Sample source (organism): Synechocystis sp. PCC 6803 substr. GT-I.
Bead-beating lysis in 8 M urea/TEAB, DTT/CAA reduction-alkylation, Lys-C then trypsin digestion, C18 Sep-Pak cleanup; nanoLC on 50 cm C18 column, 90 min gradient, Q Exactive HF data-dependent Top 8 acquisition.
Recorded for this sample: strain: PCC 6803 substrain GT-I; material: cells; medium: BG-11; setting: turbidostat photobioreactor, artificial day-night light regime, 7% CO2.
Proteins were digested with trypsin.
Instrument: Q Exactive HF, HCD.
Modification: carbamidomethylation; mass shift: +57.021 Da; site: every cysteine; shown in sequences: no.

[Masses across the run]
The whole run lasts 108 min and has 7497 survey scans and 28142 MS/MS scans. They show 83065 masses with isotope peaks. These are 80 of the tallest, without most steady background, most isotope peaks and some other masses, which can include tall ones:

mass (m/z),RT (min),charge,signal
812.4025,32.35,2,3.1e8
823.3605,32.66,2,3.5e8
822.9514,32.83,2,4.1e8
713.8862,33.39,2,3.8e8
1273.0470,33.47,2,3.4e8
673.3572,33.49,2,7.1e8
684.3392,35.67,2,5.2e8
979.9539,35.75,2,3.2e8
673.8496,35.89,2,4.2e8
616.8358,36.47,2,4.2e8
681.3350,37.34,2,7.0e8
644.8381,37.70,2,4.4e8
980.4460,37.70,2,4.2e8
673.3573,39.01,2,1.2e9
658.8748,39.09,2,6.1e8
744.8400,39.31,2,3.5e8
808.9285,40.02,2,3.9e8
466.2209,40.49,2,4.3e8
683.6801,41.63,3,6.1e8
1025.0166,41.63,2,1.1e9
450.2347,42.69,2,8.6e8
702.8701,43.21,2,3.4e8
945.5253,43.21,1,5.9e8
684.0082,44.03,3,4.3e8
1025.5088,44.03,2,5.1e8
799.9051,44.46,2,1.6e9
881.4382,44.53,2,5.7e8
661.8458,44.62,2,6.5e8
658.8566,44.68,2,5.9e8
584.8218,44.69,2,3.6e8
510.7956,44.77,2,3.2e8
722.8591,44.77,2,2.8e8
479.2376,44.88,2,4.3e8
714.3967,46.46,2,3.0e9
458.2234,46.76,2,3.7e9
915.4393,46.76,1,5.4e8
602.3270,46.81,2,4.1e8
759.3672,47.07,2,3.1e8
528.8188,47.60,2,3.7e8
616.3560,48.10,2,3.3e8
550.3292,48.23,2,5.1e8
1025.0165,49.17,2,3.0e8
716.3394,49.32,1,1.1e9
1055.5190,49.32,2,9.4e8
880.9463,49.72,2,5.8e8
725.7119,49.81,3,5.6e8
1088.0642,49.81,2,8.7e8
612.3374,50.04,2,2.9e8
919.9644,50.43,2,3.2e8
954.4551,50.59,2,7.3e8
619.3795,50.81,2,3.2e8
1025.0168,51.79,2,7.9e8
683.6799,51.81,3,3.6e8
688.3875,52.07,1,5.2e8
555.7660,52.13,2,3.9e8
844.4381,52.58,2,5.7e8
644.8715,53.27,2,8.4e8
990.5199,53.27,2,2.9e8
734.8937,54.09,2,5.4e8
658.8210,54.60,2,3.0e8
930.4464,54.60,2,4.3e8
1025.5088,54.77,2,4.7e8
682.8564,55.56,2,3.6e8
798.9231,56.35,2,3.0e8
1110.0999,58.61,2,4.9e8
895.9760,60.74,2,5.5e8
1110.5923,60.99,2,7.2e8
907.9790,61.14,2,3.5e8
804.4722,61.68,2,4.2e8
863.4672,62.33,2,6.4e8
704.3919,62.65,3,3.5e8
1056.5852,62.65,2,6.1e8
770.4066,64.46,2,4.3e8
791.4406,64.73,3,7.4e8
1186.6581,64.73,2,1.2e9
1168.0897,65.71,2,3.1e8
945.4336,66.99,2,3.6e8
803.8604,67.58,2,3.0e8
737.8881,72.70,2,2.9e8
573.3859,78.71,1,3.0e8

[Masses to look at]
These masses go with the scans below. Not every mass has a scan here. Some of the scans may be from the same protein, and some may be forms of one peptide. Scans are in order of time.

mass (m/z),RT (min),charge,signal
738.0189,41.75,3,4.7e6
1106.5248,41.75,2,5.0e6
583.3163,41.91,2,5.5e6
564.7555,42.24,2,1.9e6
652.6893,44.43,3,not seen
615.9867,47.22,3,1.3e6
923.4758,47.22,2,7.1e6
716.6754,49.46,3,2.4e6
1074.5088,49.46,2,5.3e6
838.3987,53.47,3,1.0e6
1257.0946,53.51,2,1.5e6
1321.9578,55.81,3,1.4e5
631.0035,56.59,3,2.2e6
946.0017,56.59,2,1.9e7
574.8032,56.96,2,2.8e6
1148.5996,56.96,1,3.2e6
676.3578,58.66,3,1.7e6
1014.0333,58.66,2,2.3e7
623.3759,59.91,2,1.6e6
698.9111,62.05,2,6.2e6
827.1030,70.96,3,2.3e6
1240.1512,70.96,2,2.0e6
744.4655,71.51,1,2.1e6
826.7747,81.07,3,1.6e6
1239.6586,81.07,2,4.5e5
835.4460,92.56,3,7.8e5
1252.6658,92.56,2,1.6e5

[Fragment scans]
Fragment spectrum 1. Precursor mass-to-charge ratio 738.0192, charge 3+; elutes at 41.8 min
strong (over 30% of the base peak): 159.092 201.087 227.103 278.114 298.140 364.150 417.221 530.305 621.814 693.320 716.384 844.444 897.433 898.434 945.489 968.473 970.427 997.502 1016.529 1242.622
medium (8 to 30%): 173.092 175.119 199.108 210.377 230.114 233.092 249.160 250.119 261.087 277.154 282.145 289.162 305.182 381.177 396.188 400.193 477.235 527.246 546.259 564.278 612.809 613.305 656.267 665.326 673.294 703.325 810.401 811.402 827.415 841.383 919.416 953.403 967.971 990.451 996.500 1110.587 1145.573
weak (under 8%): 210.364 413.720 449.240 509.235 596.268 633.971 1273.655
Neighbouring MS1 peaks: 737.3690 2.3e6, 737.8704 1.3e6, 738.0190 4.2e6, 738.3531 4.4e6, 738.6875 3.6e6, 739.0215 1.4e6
Fragment annotation:
imm(W): 159.092
internal-AT: 173.092
y1: 175.119
internal-EP-CO: 199.108
internal-EP: 227.103
internal-TQ: 230.114
a2: 250.119
b2-NH3: 261.087
b2: 278.114
internal-PPS: 282.145
y2: 289.162
internal-PAE: 298.140
internal-NPPS: 396.188
y3-NH3: 400.193
y3: 417.221
internal-PEATQ: 527.246
y4: 530.305
y10-H2O²⁺: 612.809
y10-NH3²⁺: 613.305
y10²⁺: 621.814
b7-NH3: 656.267
b7: 673.294
y5: 716.384
b9: 841.383
y6: 844.444
y7: 945.489
b10-NH3: 953.403
y18²⁺: 967.971
y18²⁺+i: 968.473
b10: 970.427
y8: 1016.529
y9: 1145.573
y10: 1242.622
Candidate peptides:
1) YNPPSGGPAEPEATQWIQNR | 99%
Likely also present: AEYLVSYDNLSAK/2 at m/z 736.87, with b2 201.087, y3 305.182, b3 364.150, b4 477.235, y7 810.401, y8 897.433, y9 996.500

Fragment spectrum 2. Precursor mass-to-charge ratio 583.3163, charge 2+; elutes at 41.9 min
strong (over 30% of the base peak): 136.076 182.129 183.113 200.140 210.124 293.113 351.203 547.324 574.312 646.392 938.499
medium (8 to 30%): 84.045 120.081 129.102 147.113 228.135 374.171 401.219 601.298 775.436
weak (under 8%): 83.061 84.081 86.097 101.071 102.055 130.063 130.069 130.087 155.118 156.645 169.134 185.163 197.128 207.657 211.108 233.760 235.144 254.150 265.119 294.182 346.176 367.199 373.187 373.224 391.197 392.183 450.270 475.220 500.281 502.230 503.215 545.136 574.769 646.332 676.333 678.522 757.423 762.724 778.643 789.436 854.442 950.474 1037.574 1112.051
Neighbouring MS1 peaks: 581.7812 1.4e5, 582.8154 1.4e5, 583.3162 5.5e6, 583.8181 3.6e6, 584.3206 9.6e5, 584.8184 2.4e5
Fragment annotation:
imm(E-H2O): 84.045
imm(K-NH3): 84.081
a1: 101.071
imm(E): 102.055
imm(F): 120.081
y1-H2O: 129.102
y1-NH3: 130.087
imm(Y): 136.076
y1: 147.113
internal-VP-CO: 169.134
internal-VP: 197.128
a2: 200.140
b2-H2O: 210.124
b2-NH3: 211.108
b2: 228.135
internal-PVG: 254.150
internal-YE-CO: 265.119
internal-YE: 293.113
y2: 294.182
y3: 351.203
b3-H2O: 373.187
b3-NH3: 374.171
b3: 391.197
internal-VYE: 392.183
internal-PVGF: 401.219
y4: 450.270
b4-H2O: 502.230
b4-NH3: 503.215
y5: 547.324
prec-H2O²⁺: 574.312
b5-H2O: 601.298
y6: 646.392
y7-H2O: 757.423
y7: 775.436
b8-H2O: 854.442
y8: 938.499
y9: 1037.574
Candidate peptides:
1) QVYEVPVGFK | 99%

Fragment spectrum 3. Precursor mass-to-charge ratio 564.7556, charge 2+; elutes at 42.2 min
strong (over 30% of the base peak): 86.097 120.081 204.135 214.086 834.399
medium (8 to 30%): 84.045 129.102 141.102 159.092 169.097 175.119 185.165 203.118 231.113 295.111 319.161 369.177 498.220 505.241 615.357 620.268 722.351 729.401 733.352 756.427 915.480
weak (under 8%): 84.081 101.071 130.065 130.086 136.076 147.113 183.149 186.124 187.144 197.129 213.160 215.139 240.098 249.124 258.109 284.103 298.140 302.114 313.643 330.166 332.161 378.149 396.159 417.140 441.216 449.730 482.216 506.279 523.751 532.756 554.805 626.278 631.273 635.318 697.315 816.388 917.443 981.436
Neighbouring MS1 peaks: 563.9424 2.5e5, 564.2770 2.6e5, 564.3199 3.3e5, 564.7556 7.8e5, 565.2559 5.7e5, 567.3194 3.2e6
Fragment annotation:
imm(K-NH3): 84.081
imm(L/I): 86.097
imm(F): 120.081
y1-H2O: 129.102
y1-NH3: 130.086
y1: 147.113
imm(W): 159.092
y2-H2O: 186.124
internal-TL-CO: 187.144
internal-TL-H2O: 197.129
y2: 204.135
internal-TL: 215.139
b2-CH4SO: 231.113
b2: 295.111
internal-DW: 302.114
y3: 319.161
internal-TLD: 330.166
b3-CH4SO: 332.161
b3-H2O: 378.149
b3: 396.159
internal-DWD: 417.140
y8-H2O²⁺: 482.216
y4: 505.241
prec-CH4SO²⁺: 532.756
y5: 620.268
y6: 733.352
y7-H2O: 816.388
y7: 834.399
y8-CH4SO: 917.443
y8: 981.436
Candidate peptides:
1) FM[Oxidation]TLDWDGK | 99%

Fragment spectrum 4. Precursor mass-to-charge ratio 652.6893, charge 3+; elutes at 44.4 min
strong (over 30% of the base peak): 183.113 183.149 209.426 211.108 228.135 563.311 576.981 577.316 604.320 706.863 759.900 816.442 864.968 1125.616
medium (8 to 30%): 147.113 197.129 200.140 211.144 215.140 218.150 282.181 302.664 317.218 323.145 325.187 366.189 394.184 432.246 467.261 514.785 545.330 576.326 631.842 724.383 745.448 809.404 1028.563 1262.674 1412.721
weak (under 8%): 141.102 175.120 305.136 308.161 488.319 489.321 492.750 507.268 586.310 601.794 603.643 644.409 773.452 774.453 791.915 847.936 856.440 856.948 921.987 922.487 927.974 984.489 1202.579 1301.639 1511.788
Fragment annotation:
y1: 147.113
internal-PL-CO: 183.149
a2: 200.140
b2-NH3: 211.108
internal-PL: 211.144
y2: 218.150
b2: 228.135
internal-PLA: 282.181
b3-NH3: 308.161
y3: 317.218
internal-GQH: 323.145
b3: 325.187
internal-AGQH: 394.184
y4: 432.246
internal-PLAGQ: 467.261
y10²⁺: 514.785
y5: 545.330
y11²⁺: 563.311
y17³⁺: 576.981
y17³⁺+i: 577.316
internal-PLAGQH: 604.320
y12²⁺: 631.842
y14²⁺: 724.383
y7: 745.448
y15²⁺: 759.900
y16²⁺: 816.442
y17²⁺: 864.968
y18²⁺: 921.987
y10: 1028.563
y11: 1125.616
y12: 1262.674
Candidate peptides:
1) INPLAGQHPPADSLLDVAK | 99%

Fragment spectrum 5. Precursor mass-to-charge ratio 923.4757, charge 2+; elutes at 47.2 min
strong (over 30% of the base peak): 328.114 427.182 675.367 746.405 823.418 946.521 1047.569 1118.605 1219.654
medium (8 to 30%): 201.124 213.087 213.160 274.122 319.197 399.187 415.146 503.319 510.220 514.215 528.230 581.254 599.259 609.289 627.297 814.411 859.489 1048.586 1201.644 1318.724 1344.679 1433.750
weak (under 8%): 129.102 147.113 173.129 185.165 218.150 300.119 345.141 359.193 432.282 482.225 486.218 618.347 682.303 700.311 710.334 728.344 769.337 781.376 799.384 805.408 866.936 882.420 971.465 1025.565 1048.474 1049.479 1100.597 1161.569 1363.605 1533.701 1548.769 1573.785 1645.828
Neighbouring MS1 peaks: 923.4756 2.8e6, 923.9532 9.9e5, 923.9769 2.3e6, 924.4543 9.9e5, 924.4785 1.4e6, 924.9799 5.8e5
Fragment annotation:
y1-H2O: 129.102
y1: 147.113
a2: 173.129
b2: 201.124
internal-PD: 213.087
y2: 218.150
internal-SPD: 300.119
y3: 319.197
internal-PDD: 328.114
internal-SPDD: 415.146
internal-PDDV: 427.182
y4: 432.282
y5: 503.319
b5-H2O: 510.220
b5: 528.230
b6-H2O: 609.289
y6: 618.347
b6: 627.297
y7: 675.367
b7-H2O: 710.334
b7: 728.344
y8: 746.405
b8-H2O: 781.376
b8: 799.384
y17-H2O²⁺: 814.411
y17²⁺: 823.418
y9: 859.489
y18²⁺: 866.936
b9-H2O: 882.420
y10: 946.521
y11: 1047.569
y12-H2O: 1100.597
y12: 1118.605
y13-H2O: 1201.644
y13: 1219.654
y14: 1318.724
y15: 1433.750
y16: 1548.769
y17: 1645.828
Candidate peptides:
1) LSPDDVTATSLAGDAITAK | 99%

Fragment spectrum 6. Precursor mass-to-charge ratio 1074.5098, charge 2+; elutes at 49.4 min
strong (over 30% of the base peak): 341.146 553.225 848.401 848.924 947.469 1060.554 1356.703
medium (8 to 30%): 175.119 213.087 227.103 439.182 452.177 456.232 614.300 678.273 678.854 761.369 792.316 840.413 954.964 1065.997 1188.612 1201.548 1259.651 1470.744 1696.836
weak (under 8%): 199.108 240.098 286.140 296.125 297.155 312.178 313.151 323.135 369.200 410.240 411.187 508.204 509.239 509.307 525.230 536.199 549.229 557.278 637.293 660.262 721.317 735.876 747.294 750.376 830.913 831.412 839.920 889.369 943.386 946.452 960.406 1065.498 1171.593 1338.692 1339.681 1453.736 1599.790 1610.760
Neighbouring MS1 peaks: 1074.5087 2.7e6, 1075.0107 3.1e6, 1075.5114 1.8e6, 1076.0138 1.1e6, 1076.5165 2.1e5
Fragment annotation:
y1: 175.119
internal-PE-CO: 199.108
internal-PD: 213.087
internal-PE: 227.103
b2: 240.098
internal-PAQ: 297.155
y2: 312.178
internal-QPD: 341.146
y3: 369.200
internal-PAQL: 410.240
internal-PDPE: 439.182
b4: 452.177
y4: 456.232
internal-PENPA: 509.239
internal-PAQLV: 509.307
b5: 549.229
internal-PDPEN: 553.225
y5: 557.278
y6: 614.300
internal-PENPAQ: 637.293
b6-H2O: 660.262
b6: 678.273
y13²⁺: 678.854
y14²⁺: 735.876
y7: 761.369
b7: 792.316
y16-H2O²⁺: 839.920
y16-NH3²⁺: 840.413
y8: 848.401
y16²⁺: 848.924
b8: 889.369
b9-NH3: 943.386
y18-NH3²⁺: 946.452
y9: 947.469
y18²⁺: 954.964
b9: 960.406
y10: 1060.554
prec-H2O²⁺: 1065.498
prec-NH3²⁺: 1065.997
y11-NH3: 1171.593
y11: 1188.612
b11: 1201.548
y12: 1259.651
y13-H2O: 1338.692
y13-NH3: 1339.681
y13: 1356.703
y14: 1470.744
y15: 1599.790
y16: 1696.836
Candidate peptides:
1) [Gln->pyro-Glu]-QQPDPENPAQLVSFGTSGHR | 99%

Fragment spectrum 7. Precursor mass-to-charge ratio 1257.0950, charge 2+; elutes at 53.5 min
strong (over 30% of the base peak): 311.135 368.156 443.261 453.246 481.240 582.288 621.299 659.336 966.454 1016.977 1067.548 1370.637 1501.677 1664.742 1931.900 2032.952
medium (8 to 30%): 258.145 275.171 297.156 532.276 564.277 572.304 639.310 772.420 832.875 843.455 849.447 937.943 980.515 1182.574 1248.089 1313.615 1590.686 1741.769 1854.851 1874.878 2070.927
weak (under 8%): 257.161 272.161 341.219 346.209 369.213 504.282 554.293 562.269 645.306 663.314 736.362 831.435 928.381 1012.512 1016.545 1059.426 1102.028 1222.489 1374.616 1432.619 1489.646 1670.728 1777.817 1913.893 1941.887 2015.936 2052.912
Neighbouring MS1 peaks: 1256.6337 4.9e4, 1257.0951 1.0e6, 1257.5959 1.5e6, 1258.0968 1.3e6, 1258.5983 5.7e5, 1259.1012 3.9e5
Fragment annotation:
y2-H2O: 257.161
y2-NH3: 258.145
internal-GIT: 272.161
y2: 275.171
internal-PAQ: 297.156
b3: 311.135
y3: 346.209
b4: 368.156
internal-ITGP: 369.213
y4: 443.261
a5: 453.246
b5: 481.240
y5-H2O: 554.293
internal-PLYMG: 562.269
b6-H2O: 564.277
y5: 572.304
b6: 582.288
b7-H2O: 621.299
b7: 639.310
y6: 659.336
b8: 736.362
y7: 772.420
b9-H2O: 831.435
y15²⁺: 832.875
y8: 843.455
b9: 849.447
y17²⁺: 937.943
y18²⁺: 966.454
y9: 980.515
b10: 1012.512
y19²⁺: 1016.977
y10: 1067.548
y21²⁺: 1102.028
y11: 1182.574
prec-H2O²⁺: 1248.089
y12: 1313.615
y13: 1370.637
y14: 1501.677
y15: 1664.742
b16: 1670.728
b17: 1741.769
y16: 1777.817
b18: 1854.851
y17: 1874.878
y18-H2O: 1913.893
y18: 1931.900
b19: 1941.887
y19-NH3: 2015.936
y19: 2032.952
b20-H2O: 2052.912
b20: 2070.927
Candidate peptides:
1) [Gln->pyro-Glu]-QAQGITGPLYMGMDSHALSEPAQK | 99%

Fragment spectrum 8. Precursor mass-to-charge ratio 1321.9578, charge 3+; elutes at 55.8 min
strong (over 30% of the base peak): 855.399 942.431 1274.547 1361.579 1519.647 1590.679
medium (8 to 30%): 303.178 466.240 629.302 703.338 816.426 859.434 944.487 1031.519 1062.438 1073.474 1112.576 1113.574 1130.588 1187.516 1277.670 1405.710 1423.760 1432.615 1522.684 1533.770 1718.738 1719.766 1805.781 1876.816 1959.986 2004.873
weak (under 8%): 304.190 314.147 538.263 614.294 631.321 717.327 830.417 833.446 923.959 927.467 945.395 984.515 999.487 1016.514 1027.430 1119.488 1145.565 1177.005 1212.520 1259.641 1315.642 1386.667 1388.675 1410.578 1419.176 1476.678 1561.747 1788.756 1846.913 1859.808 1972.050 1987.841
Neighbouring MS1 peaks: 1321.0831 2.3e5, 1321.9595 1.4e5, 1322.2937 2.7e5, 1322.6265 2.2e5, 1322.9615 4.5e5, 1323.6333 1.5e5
Fragment annotation:
y2: 303.178
internal-QQG: 314.147
y3: 466.240
y4: 629.302
b7: 703.338
b8: 816.426
y6: 855.399
y7: 942.431
b9: 944.487
b10: 1031.519
y8: 1073.474
b11-H2O: 1112.576
b11-H2O+i: 1113.574
b11: 1130.588
y9: 1187.516
b12-H2O: 1259.641
y10: 1274.547
y11: 1361.579
b13-NH3: 1388.675
b13: 1405.710
y12: 1432.615
y13: 1519.647
b14: 1533.770
y14: 1590.679
y15: 1718.738
y16-NH3: 1788.756
y16: 1805.781
b17: 1846.913
y17: 1876.816
b18: 1959.986
y18-NH3: 1987.841
y18: 2004.873
Candidate peptides:
1) LAEFGGQLQSVFQQGQQIQASQASASSNMSPEYYQR | 99%

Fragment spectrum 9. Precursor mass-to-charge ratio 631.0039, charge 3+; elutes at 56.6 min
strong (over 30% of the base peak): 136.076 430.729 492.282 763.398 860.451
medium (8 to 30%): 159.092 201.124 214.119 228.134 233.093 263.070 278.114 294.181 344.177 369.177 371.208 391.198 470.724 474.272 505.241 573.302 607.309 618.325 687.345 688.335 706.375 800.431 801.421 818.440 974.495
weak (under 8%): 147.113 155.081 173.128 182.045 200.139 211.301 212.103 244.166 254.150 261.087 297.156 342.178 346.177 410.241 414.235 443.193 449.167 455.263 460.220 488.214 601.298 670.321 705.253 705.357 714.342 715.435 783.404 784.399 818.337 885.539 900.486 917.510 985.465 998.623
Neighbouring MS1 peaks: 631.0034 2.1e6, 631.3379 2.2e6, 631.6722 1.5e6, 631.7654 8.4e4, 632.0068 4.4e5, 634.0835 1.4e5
Fragment annotation:
imm(Y): 136.076
y1: 147.113
internal-PG: 155.081
internal-IS-CO: 173.128
internal-NL-CO: 200.139
internal-IS: 201.124
internal-NP: 212.103
internal-VN: 214.119
internal-NL: 228.134
internal-PGV: 254.150
b2-NH3: 261.087
b2: 278.114
y2: 294.181
internal-NLN: 342.178
internal-PTF: 346.177
internal-PGVD: 369.177
b3: 391.198
internal-SLVN: 414.235
y8²⁺: 430.729
internal-NLNI: 455.263
y4-H2O: 474.272
b4-NH3: 488.214
y4: 492.282
b4: 505.241
b5-NH3: 601.298
y5: 607.309
b5: 618.325
b6-H2O: 687.345
b6-NH3: 688.335
b6: 705.357
y6: 706.375
y7: 763.398
b7-H2O: 800.431
b7-NH3: 801.421
b7: 818.440
y8: 860.451
b8-NH3: 900.486
b8: 917.510
y9: 974.495
Candidate peptides:
1) YNLNISLVNPGVDPTFK | 99%

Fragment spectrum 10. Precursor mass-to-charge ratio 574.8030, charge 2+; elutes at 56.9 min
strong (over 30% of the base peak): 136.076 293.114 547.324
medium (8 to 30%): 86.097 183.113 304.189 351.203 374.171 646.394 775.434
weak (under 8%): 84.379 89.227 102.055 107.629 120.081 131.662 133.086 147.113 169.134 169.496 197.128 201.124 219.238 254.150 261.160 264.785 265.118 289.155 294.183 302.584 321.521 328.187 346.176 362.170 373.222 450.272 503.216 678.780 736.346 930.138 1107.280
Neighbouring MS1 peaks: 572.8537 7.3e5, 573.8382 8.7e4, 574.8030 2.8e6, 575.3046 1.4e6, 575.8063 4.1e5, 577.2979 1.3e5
Against scan 2, the neutral mass is about 17.03 Da lighter. The peaks in common include scan 2's y1, y2, y3, y4, y5, y6 and y7. Shifted by that mass: that scan's b3 to 374.171.
Fragment annotation:
imm(E): 102.055
imm(F): 120.081
imm(Y): 136.076
y1: 147.113
internal-VP-CO: 169.134
a2: 183.113
internal-VP: 197.128
internal-PVG: 254.150
internal-YE-CO: 265.118
internal-YE: 293.114
y2: 294.183
a3: 346.176
y3: 351.203
b3: 374.171
y4: 450.272
b4: 503.216
y5: 547.324
y6: 646.394
y7: 775.434
Candidate peptides:
1) [Gln->pyro-Glu]-QVYEVPVGFK | 99%

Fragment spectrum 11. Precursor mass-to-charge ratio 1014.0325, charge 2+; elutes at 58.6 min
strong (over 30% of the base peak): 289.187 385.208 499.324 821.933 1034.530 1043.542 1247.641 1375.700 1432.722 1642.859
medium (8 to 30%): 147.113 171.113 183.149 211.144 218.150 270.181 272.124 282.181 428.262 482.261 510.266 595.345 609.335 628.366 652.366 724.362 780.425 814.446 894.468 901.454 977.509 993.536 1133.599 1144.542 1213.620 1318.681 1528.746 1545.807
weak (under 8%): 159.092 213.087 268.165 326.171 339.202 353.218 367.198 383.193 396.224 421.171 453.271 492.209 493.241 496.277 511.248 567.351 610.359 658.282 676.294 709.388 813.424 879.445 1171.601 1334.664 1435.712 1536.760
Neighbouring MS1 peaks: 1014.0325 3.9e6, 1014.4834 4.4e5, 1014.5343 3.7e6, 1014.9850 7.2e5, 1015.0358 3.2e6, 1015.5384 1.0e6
Fragment annotation:
y1: 147.113
imm(W): 159.092
b2: 171.113
internal-PL-CO: 183.149
internal-PL: 211.144
internal-DP: 213.087
y2: 218.150
internal-PLG: 268.165
b3: 270.181
internal-GVD: 272.124
internal-PIA: 282.181
y3: 289.187
internal-DPL: 326.171
internal-PIAA: 353.218
b4-H2O: 367.198
internal-DPLG: 383.193
b4: 385.208
internal-PLGGA: 396.224
b5: 482.261
y5: 499.324
internal-PLGGAN: 510.266
a6: 567.351
b6: 595.345
y6-H2O: 610.359
y6: 628.366
b7: 652.366
b8: 709.388
b9: 780.425
y16-NH3²⁺: 813.424
y7: 814.446
y16²⁺: 821.933
y17²⁺: 879.445
b10: 894.468
y8: 977.509
b11: 993.536
y9: 1034.530
y10: 1133.599
b13: 1213.620
y11: 1247.641
y12: 1318.681
y13: 1375.700
y14: 1432.722
b15: 1528.746
y15: 1545.807
y16: 1642.859
Candidate peptides:
1) LGVDPLGGANVGYWEPIAAK | 99%

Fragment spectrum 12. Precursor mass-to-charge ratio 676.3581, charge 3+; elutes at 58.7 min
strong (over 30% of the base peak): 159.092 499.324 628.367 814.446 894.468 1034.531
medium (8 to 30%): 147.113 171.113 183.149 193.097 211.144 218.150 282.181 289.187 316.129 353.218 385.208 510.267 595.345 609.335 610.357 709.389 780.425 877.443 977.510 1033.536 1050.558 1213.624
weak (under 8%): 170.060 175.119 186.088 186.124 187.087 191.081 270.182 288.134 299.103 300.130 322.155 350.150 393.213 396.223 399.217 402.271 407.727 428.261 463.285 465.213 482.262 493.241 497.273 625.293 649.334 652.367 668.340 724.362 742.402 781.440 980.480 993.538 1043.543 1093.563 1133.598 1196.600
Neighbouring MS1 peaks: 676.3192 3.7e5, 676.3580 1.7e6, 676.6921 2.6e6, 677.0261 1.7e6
The same neutral mass as scan 11, in a different charge state and at about the same time. Recurring here: scan 11's y2, y3, y5, y6, y7, y8, y9 and y10.
Fragment annotation:
y1: 147.113
imm(W): 159.092
b2: 171.113
internal-PL-CO: 183.149
internal-AN: 186.088
internal-PL: 211.144
y2: 218.150
b3: 270.182
internal-PIA: 282.181
internal-WE-CO: 288.134
y3: 289.187
internal-GGAN: 300.130
internal-WE: 316.129
internal-YW-CO: 322.155
internal-YW: 350.150
internal-PIAA: 353.218
b4: 385.208
internal-PLGGA: 396.223
y7-NH3²⁺: 399.217
y4: 402.271
y7²⁺: 407.727
b5: 482.262
y5: 499.324
internal-PLGGAN: 510.267
b6: 595.345
y6-H2O: 610.357
y6: 628.367
b7: 652.367
b8: 709.389
b9: 780.425
y7: 814.446
b10-NH3: 877.443
b10: 894.468
y8: 977.510
b11: 993.538
b12-NH3: 1033.536
y9: 1034.531
b12: 1050.558
y10: 1133.598
b13-NH3: 1196.600
b13: 1213.624
Candidate peptides:
1) LGVDPLGGANVGYWEPIAAK | 99%

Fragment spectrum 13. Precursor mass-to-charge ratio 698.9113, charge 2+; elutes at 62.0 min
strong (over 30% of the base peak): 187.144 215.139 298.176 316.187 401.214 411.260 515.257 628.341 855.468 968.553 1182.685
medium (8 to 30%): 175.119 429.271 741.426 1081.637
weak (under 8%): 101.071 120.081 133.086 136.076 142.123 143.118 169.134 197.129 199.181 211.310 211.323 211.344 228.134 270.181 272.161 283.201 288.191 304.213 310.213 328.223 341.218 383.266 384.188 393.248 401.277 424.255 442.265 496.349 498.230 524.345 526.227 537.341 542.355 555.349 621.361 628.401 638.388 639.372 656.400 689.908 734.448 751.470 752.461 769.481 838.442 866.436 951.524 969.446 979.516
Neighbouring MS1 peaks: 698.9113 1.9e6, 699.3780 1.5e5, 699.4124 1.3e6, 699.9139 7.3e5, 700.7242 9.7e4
Fragment annotation:
y1: 175.119
a2: 187.144
b2-H2O: 197.129
b2: 215.139
internal-IN: 228.134
a3: 288.191
b3-H2O: 298.176
internal-LTL-H2O: 310.213
b3: 316.187
internal-LTL: 328.223
internal-LIN: 341.218
y3-NH3: 384.188
y3: 401.214
a4: 401.277
b4-H2O: 411.260
b4: 429.271
internal-TLIN: 442.265
y4-NH3: 498.230
y4: 515.257
b5-H2O: 524.345
b5: 542.355
y5: 628.341
a6: 628.401
b6-H2O: 638.388
b6-NH3: 639.372
b6: 656.400
prec-H2O²⁺: 689.908
y6: 741.426
b7-H2O: 751.470
b7-NH3: 752.461
b7: 769.481
y7-NH3: 838.442
y7: 855.468
y8-NH3: 951.524
y8: 968.553
y9: 1081.637
y10: 1182.685
Candidate peptides:
1) TLTLINLLNPER | 99%

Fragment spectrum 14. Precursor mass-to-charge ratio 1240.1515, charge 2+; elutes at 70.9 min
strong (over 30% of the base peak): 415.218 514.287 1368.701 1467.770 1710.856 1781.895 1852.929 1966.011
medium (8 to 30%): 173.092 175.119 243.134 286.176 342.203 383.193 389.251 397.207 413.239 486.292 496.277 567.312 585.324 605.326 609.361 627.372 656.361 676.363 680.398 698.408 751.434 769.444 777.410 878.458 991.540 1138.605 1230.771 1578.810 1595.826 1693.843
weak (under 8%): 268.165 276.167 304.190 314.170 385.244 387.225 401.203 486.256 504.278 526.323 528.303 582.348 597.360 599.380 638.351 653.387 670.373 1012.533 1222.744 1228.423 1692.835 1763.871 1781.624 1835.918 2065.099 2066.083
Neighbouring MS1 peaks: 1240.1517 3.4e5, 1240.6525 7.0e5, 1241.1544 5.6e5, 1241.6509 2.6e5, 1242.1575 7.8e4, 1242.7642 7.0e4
Fragment annotation:
b2: 173.092
y1: 175.119
internal-LE: 243.134
b3-H2O: 268.165
y2: 276.167
b3: 286.176
internal-ALE: 314.170
internal-LEV: 342.203
a4: 387.225
y3: 389.251
b4-H2O: 397.207
internal-ATDL: 401.203
internal-ALEV: 413.239
b4: 415.218
a5: 486.292
b5-H2O: 496.277
y4: 504.278
b5: 514.287
a6: 599.380
y5: 605.326
b6-H2O: 609.361
b6: 627.372
y6: 676.363
b7-H2O: 680.398
b7: 698.408
b8-H2O: 751.434
b8: 769.444
y7: 777.410
y8: 878.458
y9: 991.540
b10: 1012.533
y10: 1138.605
y12: 1368.701
y13: 1467.770
y14-NH3: 1578.810
y14: 1595.826
y15-H2O: 1692.835
y15: 1710.856
y16-H2O: 1763.871
y16: 1781.895
y17-NH3: 1835.918
y17: 1852.929
y18: 1966.011
y19: 2065.099
Candidate peptides:
1) TALEVLAAN[Deamidated]QVETFLTTATDLTR | 98%

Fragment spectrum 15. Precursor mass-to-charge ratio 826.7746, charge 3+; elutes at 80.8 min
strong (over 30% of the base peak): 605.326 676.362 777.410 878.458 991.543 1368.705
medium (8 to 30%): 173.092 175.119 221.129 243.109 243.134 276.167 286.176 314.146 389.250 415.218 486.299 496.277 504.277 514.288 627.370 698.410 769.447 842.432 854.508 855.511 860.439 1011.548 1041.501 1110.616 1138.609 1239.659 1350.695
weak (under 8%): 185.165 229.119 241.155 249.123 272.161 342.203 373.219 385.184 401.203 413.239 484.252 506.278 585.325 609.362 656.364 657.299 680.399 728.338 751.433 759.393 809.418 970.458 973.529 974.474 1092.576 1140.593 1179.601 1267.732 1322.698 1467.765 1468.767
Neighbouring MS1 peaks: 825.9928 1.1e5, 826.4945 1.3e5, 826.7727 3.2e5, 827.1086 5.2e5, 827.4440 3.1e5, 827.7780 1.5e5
Relative to scan 14, the neutral mass is about 0.99 Da lighter. The peaks in common include scan 14's y5, y6, y7, y8, y9, y10, y12 and y13. Moved by the same mass: scan 14's b10 to 1011.548.
Fragment annotation:
b2: 173.092
y1: 175.119
internal-TF-CO: 221.129
internal-EV: 229.119
internal-NQ: 243.109
internal-LE: 243.134
internal-TF: 249.123
y2: 276.167
b3: 286.176
internal-ANQ: 314.146
internal-LEV: 342.203
internal-AANQ: 385.184
y3: 389.250
internal-ATDL: 401.203
internal-ALEV: 413.239
b4: 415.218
y9²⁺: 496.277
y4: 504.277
b5: 514.288
y5: 605.326
b6-H2O: 609.362
b6: 627.370
y6: 676.362
b7-H2O: 680.399
b7: 698.410
b8-H2O: 751.433
y7-H2O: 759.393
b8: 769.447
y7: 777.410
y8: 878.458
y9-H2O: 973.529
y9: 991.543
b10: 1011.548
b11: 1110.616
y10: 1138.609
b12: 1239.659
b13-H2O: 1322.698
y12-H2O: 1350.695
y12: 1368.705
y13: 1467.765
y13+i: 1468.767
Candidate peptides:
1) TALEVLAANQVETFLTTATDLTR | 99%

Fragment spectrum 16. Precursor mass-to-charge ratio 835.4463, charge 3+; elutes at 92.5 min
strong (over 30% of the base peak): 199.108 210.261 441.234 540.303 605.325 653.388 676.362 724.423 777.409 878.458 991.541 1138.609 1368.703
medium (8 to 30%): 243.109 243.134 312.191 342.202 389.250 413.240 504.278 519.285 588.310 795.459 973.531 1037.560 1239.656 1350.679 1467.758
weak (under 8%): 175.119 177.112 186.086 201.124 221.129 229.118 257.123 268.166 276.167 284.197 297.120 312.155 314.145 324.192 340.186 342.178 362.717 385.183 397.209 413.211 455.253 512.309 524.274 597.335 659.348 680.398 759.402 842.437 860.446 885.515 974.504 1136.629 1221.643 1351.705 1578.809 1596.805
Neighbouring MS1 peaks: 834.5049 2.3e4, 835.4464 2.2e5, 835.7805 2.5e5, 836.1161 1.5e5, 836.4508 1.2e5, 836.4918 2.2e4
Against scan 15, this peptide measures about 26.02 Da heavier. Recurring here: scan 15's y5, y6, y7, y8, y9, y10, y12 and y13. Shifted by that mass: that scan's b2 to 199.108, b3 to 312.191, b4 to 441.234, b5 to 540.303, b6 to 653.388.
Fragment annotation:
y1: 175.119
internal-AN: 186.086
b2: 199.108
internal-EV-CO: 201.124
internal-EV: 229.118
internal-NQ: 243.109
internal-LE: 243.134
internal-AAN: 257.123
y2: 276.167
a3: 284.197
b3: 312.191
internal-ANQ: 314.145
internal-LEV-H2O: 324.192
internal-NQV: 342.178
internal-LEV: 342.202
internal-AANQ: 385.183
y3: 389.250
internal-ANQV: 413.211
a4: 413.240
b4: 441.234
y4: 504.278
a5: 512.309
b5: 540.303
y5: 605.325
b6: 653.388
y6: 676.362
b7: 724.423
y7-H2O: 759.402
y7: 777.409
b8: 795.459
y8-H2O: 860.446
y8: 878.458
y9-H2O: 973.531
y9: 991.541
b10: 1037.560
b11: 1136.629
y10: 1138.609
y11-H2O: 1221.643
y11: 1239.656
y12-H2O: 1350.679
y12: 1368.703
y13: 1467.758
y14-NH3: 1578.809
Candidate peptides:
1) [Delta:H(2)C(2)]-TALEVLAANQVETFLTTATDLTR | 90%

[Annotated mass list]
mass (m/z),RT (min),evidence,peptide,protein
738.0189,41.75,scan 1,YNPPSGGPAEPEATQWIQNR,pgm
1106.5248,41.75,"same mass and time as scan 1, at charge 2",YNPPSGGPAEPEATQWIQNR,pgm
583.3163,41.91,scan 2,QVYEVPVGFK,pgm
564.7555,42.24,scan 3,FM[Oxidation]TLDWDGK,pgm
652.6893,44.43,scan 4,INPLAGQHPPADSLLDVAK,pgm
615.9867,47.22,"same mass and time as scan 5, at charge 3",LSPDDVTATSLAGDAITAK,pgm
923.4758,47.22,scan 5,LSPDDVTATSLAGDAITAK,pgm
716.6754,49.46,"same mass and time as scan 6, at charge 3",[Gln->pyro-Glu]-QQPDPENPAQLVSFGTSGHR,pgm
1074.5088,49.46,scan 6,[Gln->pyro-Glu]-QQPDPENPAQLVSFGTSGHR,pgm
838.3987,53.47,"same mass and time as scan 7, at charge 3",[Gln->pyro-Glu]-QAQGITGPLYMGMDSHALSEPAQK,pgm
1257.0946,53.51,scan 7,[Gln->pyro-Glu]-QAQGITGPLYMGMDSHALSEPAQK,pgm
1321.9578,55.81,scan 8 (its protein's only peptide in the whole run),LAEFGGQLQSVFQQGQQIQASQASASSNMSPEYYQR,Slr1869 protein (P73621) (rests on one peptide)
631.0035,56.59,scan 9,YNLNISLVNPGVDPTFK,pgm
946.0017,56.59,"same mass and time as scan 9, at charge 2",YNLNISLVNPGVDPTFK,pgm
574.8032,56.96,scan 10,[Gln->pyro-Glu]-QVYEVPVGFK,pgm
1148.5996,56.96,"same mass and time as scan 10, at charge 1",[Gln->pyro-Glu]-QVYEVPVGFK,pgm
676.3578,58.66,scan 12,LGVDPLGGANVGYWEPIAAK,pgm
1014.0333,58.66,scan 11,LGVDPLGGANVGYWEPIAAK,pgm
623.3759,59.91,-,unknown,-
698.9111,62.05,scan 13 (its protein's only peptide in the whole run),TLTLINLLNPER,Sll0456 protein (Q55184) (rests on one peptide)
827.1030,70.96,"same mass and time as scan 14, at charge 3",TALEVLAAN[Deamidated]QVETFLTTATDLTR,pgm
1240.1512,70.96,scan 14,TALEVLAAN[Deamidated]QVETFLTTATDLTR,pgm
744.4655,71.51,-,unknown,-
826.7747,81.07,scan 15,TALEVLAANQVETFLTTATDLTR,pgm
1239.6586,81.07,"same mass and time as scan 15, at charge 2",TALEVLAANQVETFLTTATDLTR,pgm
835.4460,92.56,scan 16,[Delta:H(2)C(2)]-TALEVLAANQVETFLTTATDLTR,pgm
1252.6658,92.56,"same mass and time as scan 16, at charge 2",[Delta:H(2)C(2)]-TALEVLAANQVETFLTTATDLTR,pgm

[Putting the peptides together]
- Scans 1, 2, 3, 4, 5, 6, 7, 9, 10, 11, 12, 14, 15 and 16: 10 peptides of Phosphoglucomutase (pgm, P74643). These scans cover residues 21-39, 47-66, 91-137, 179-198, 253-298, 388-397 and 486-504 of its 567 residues.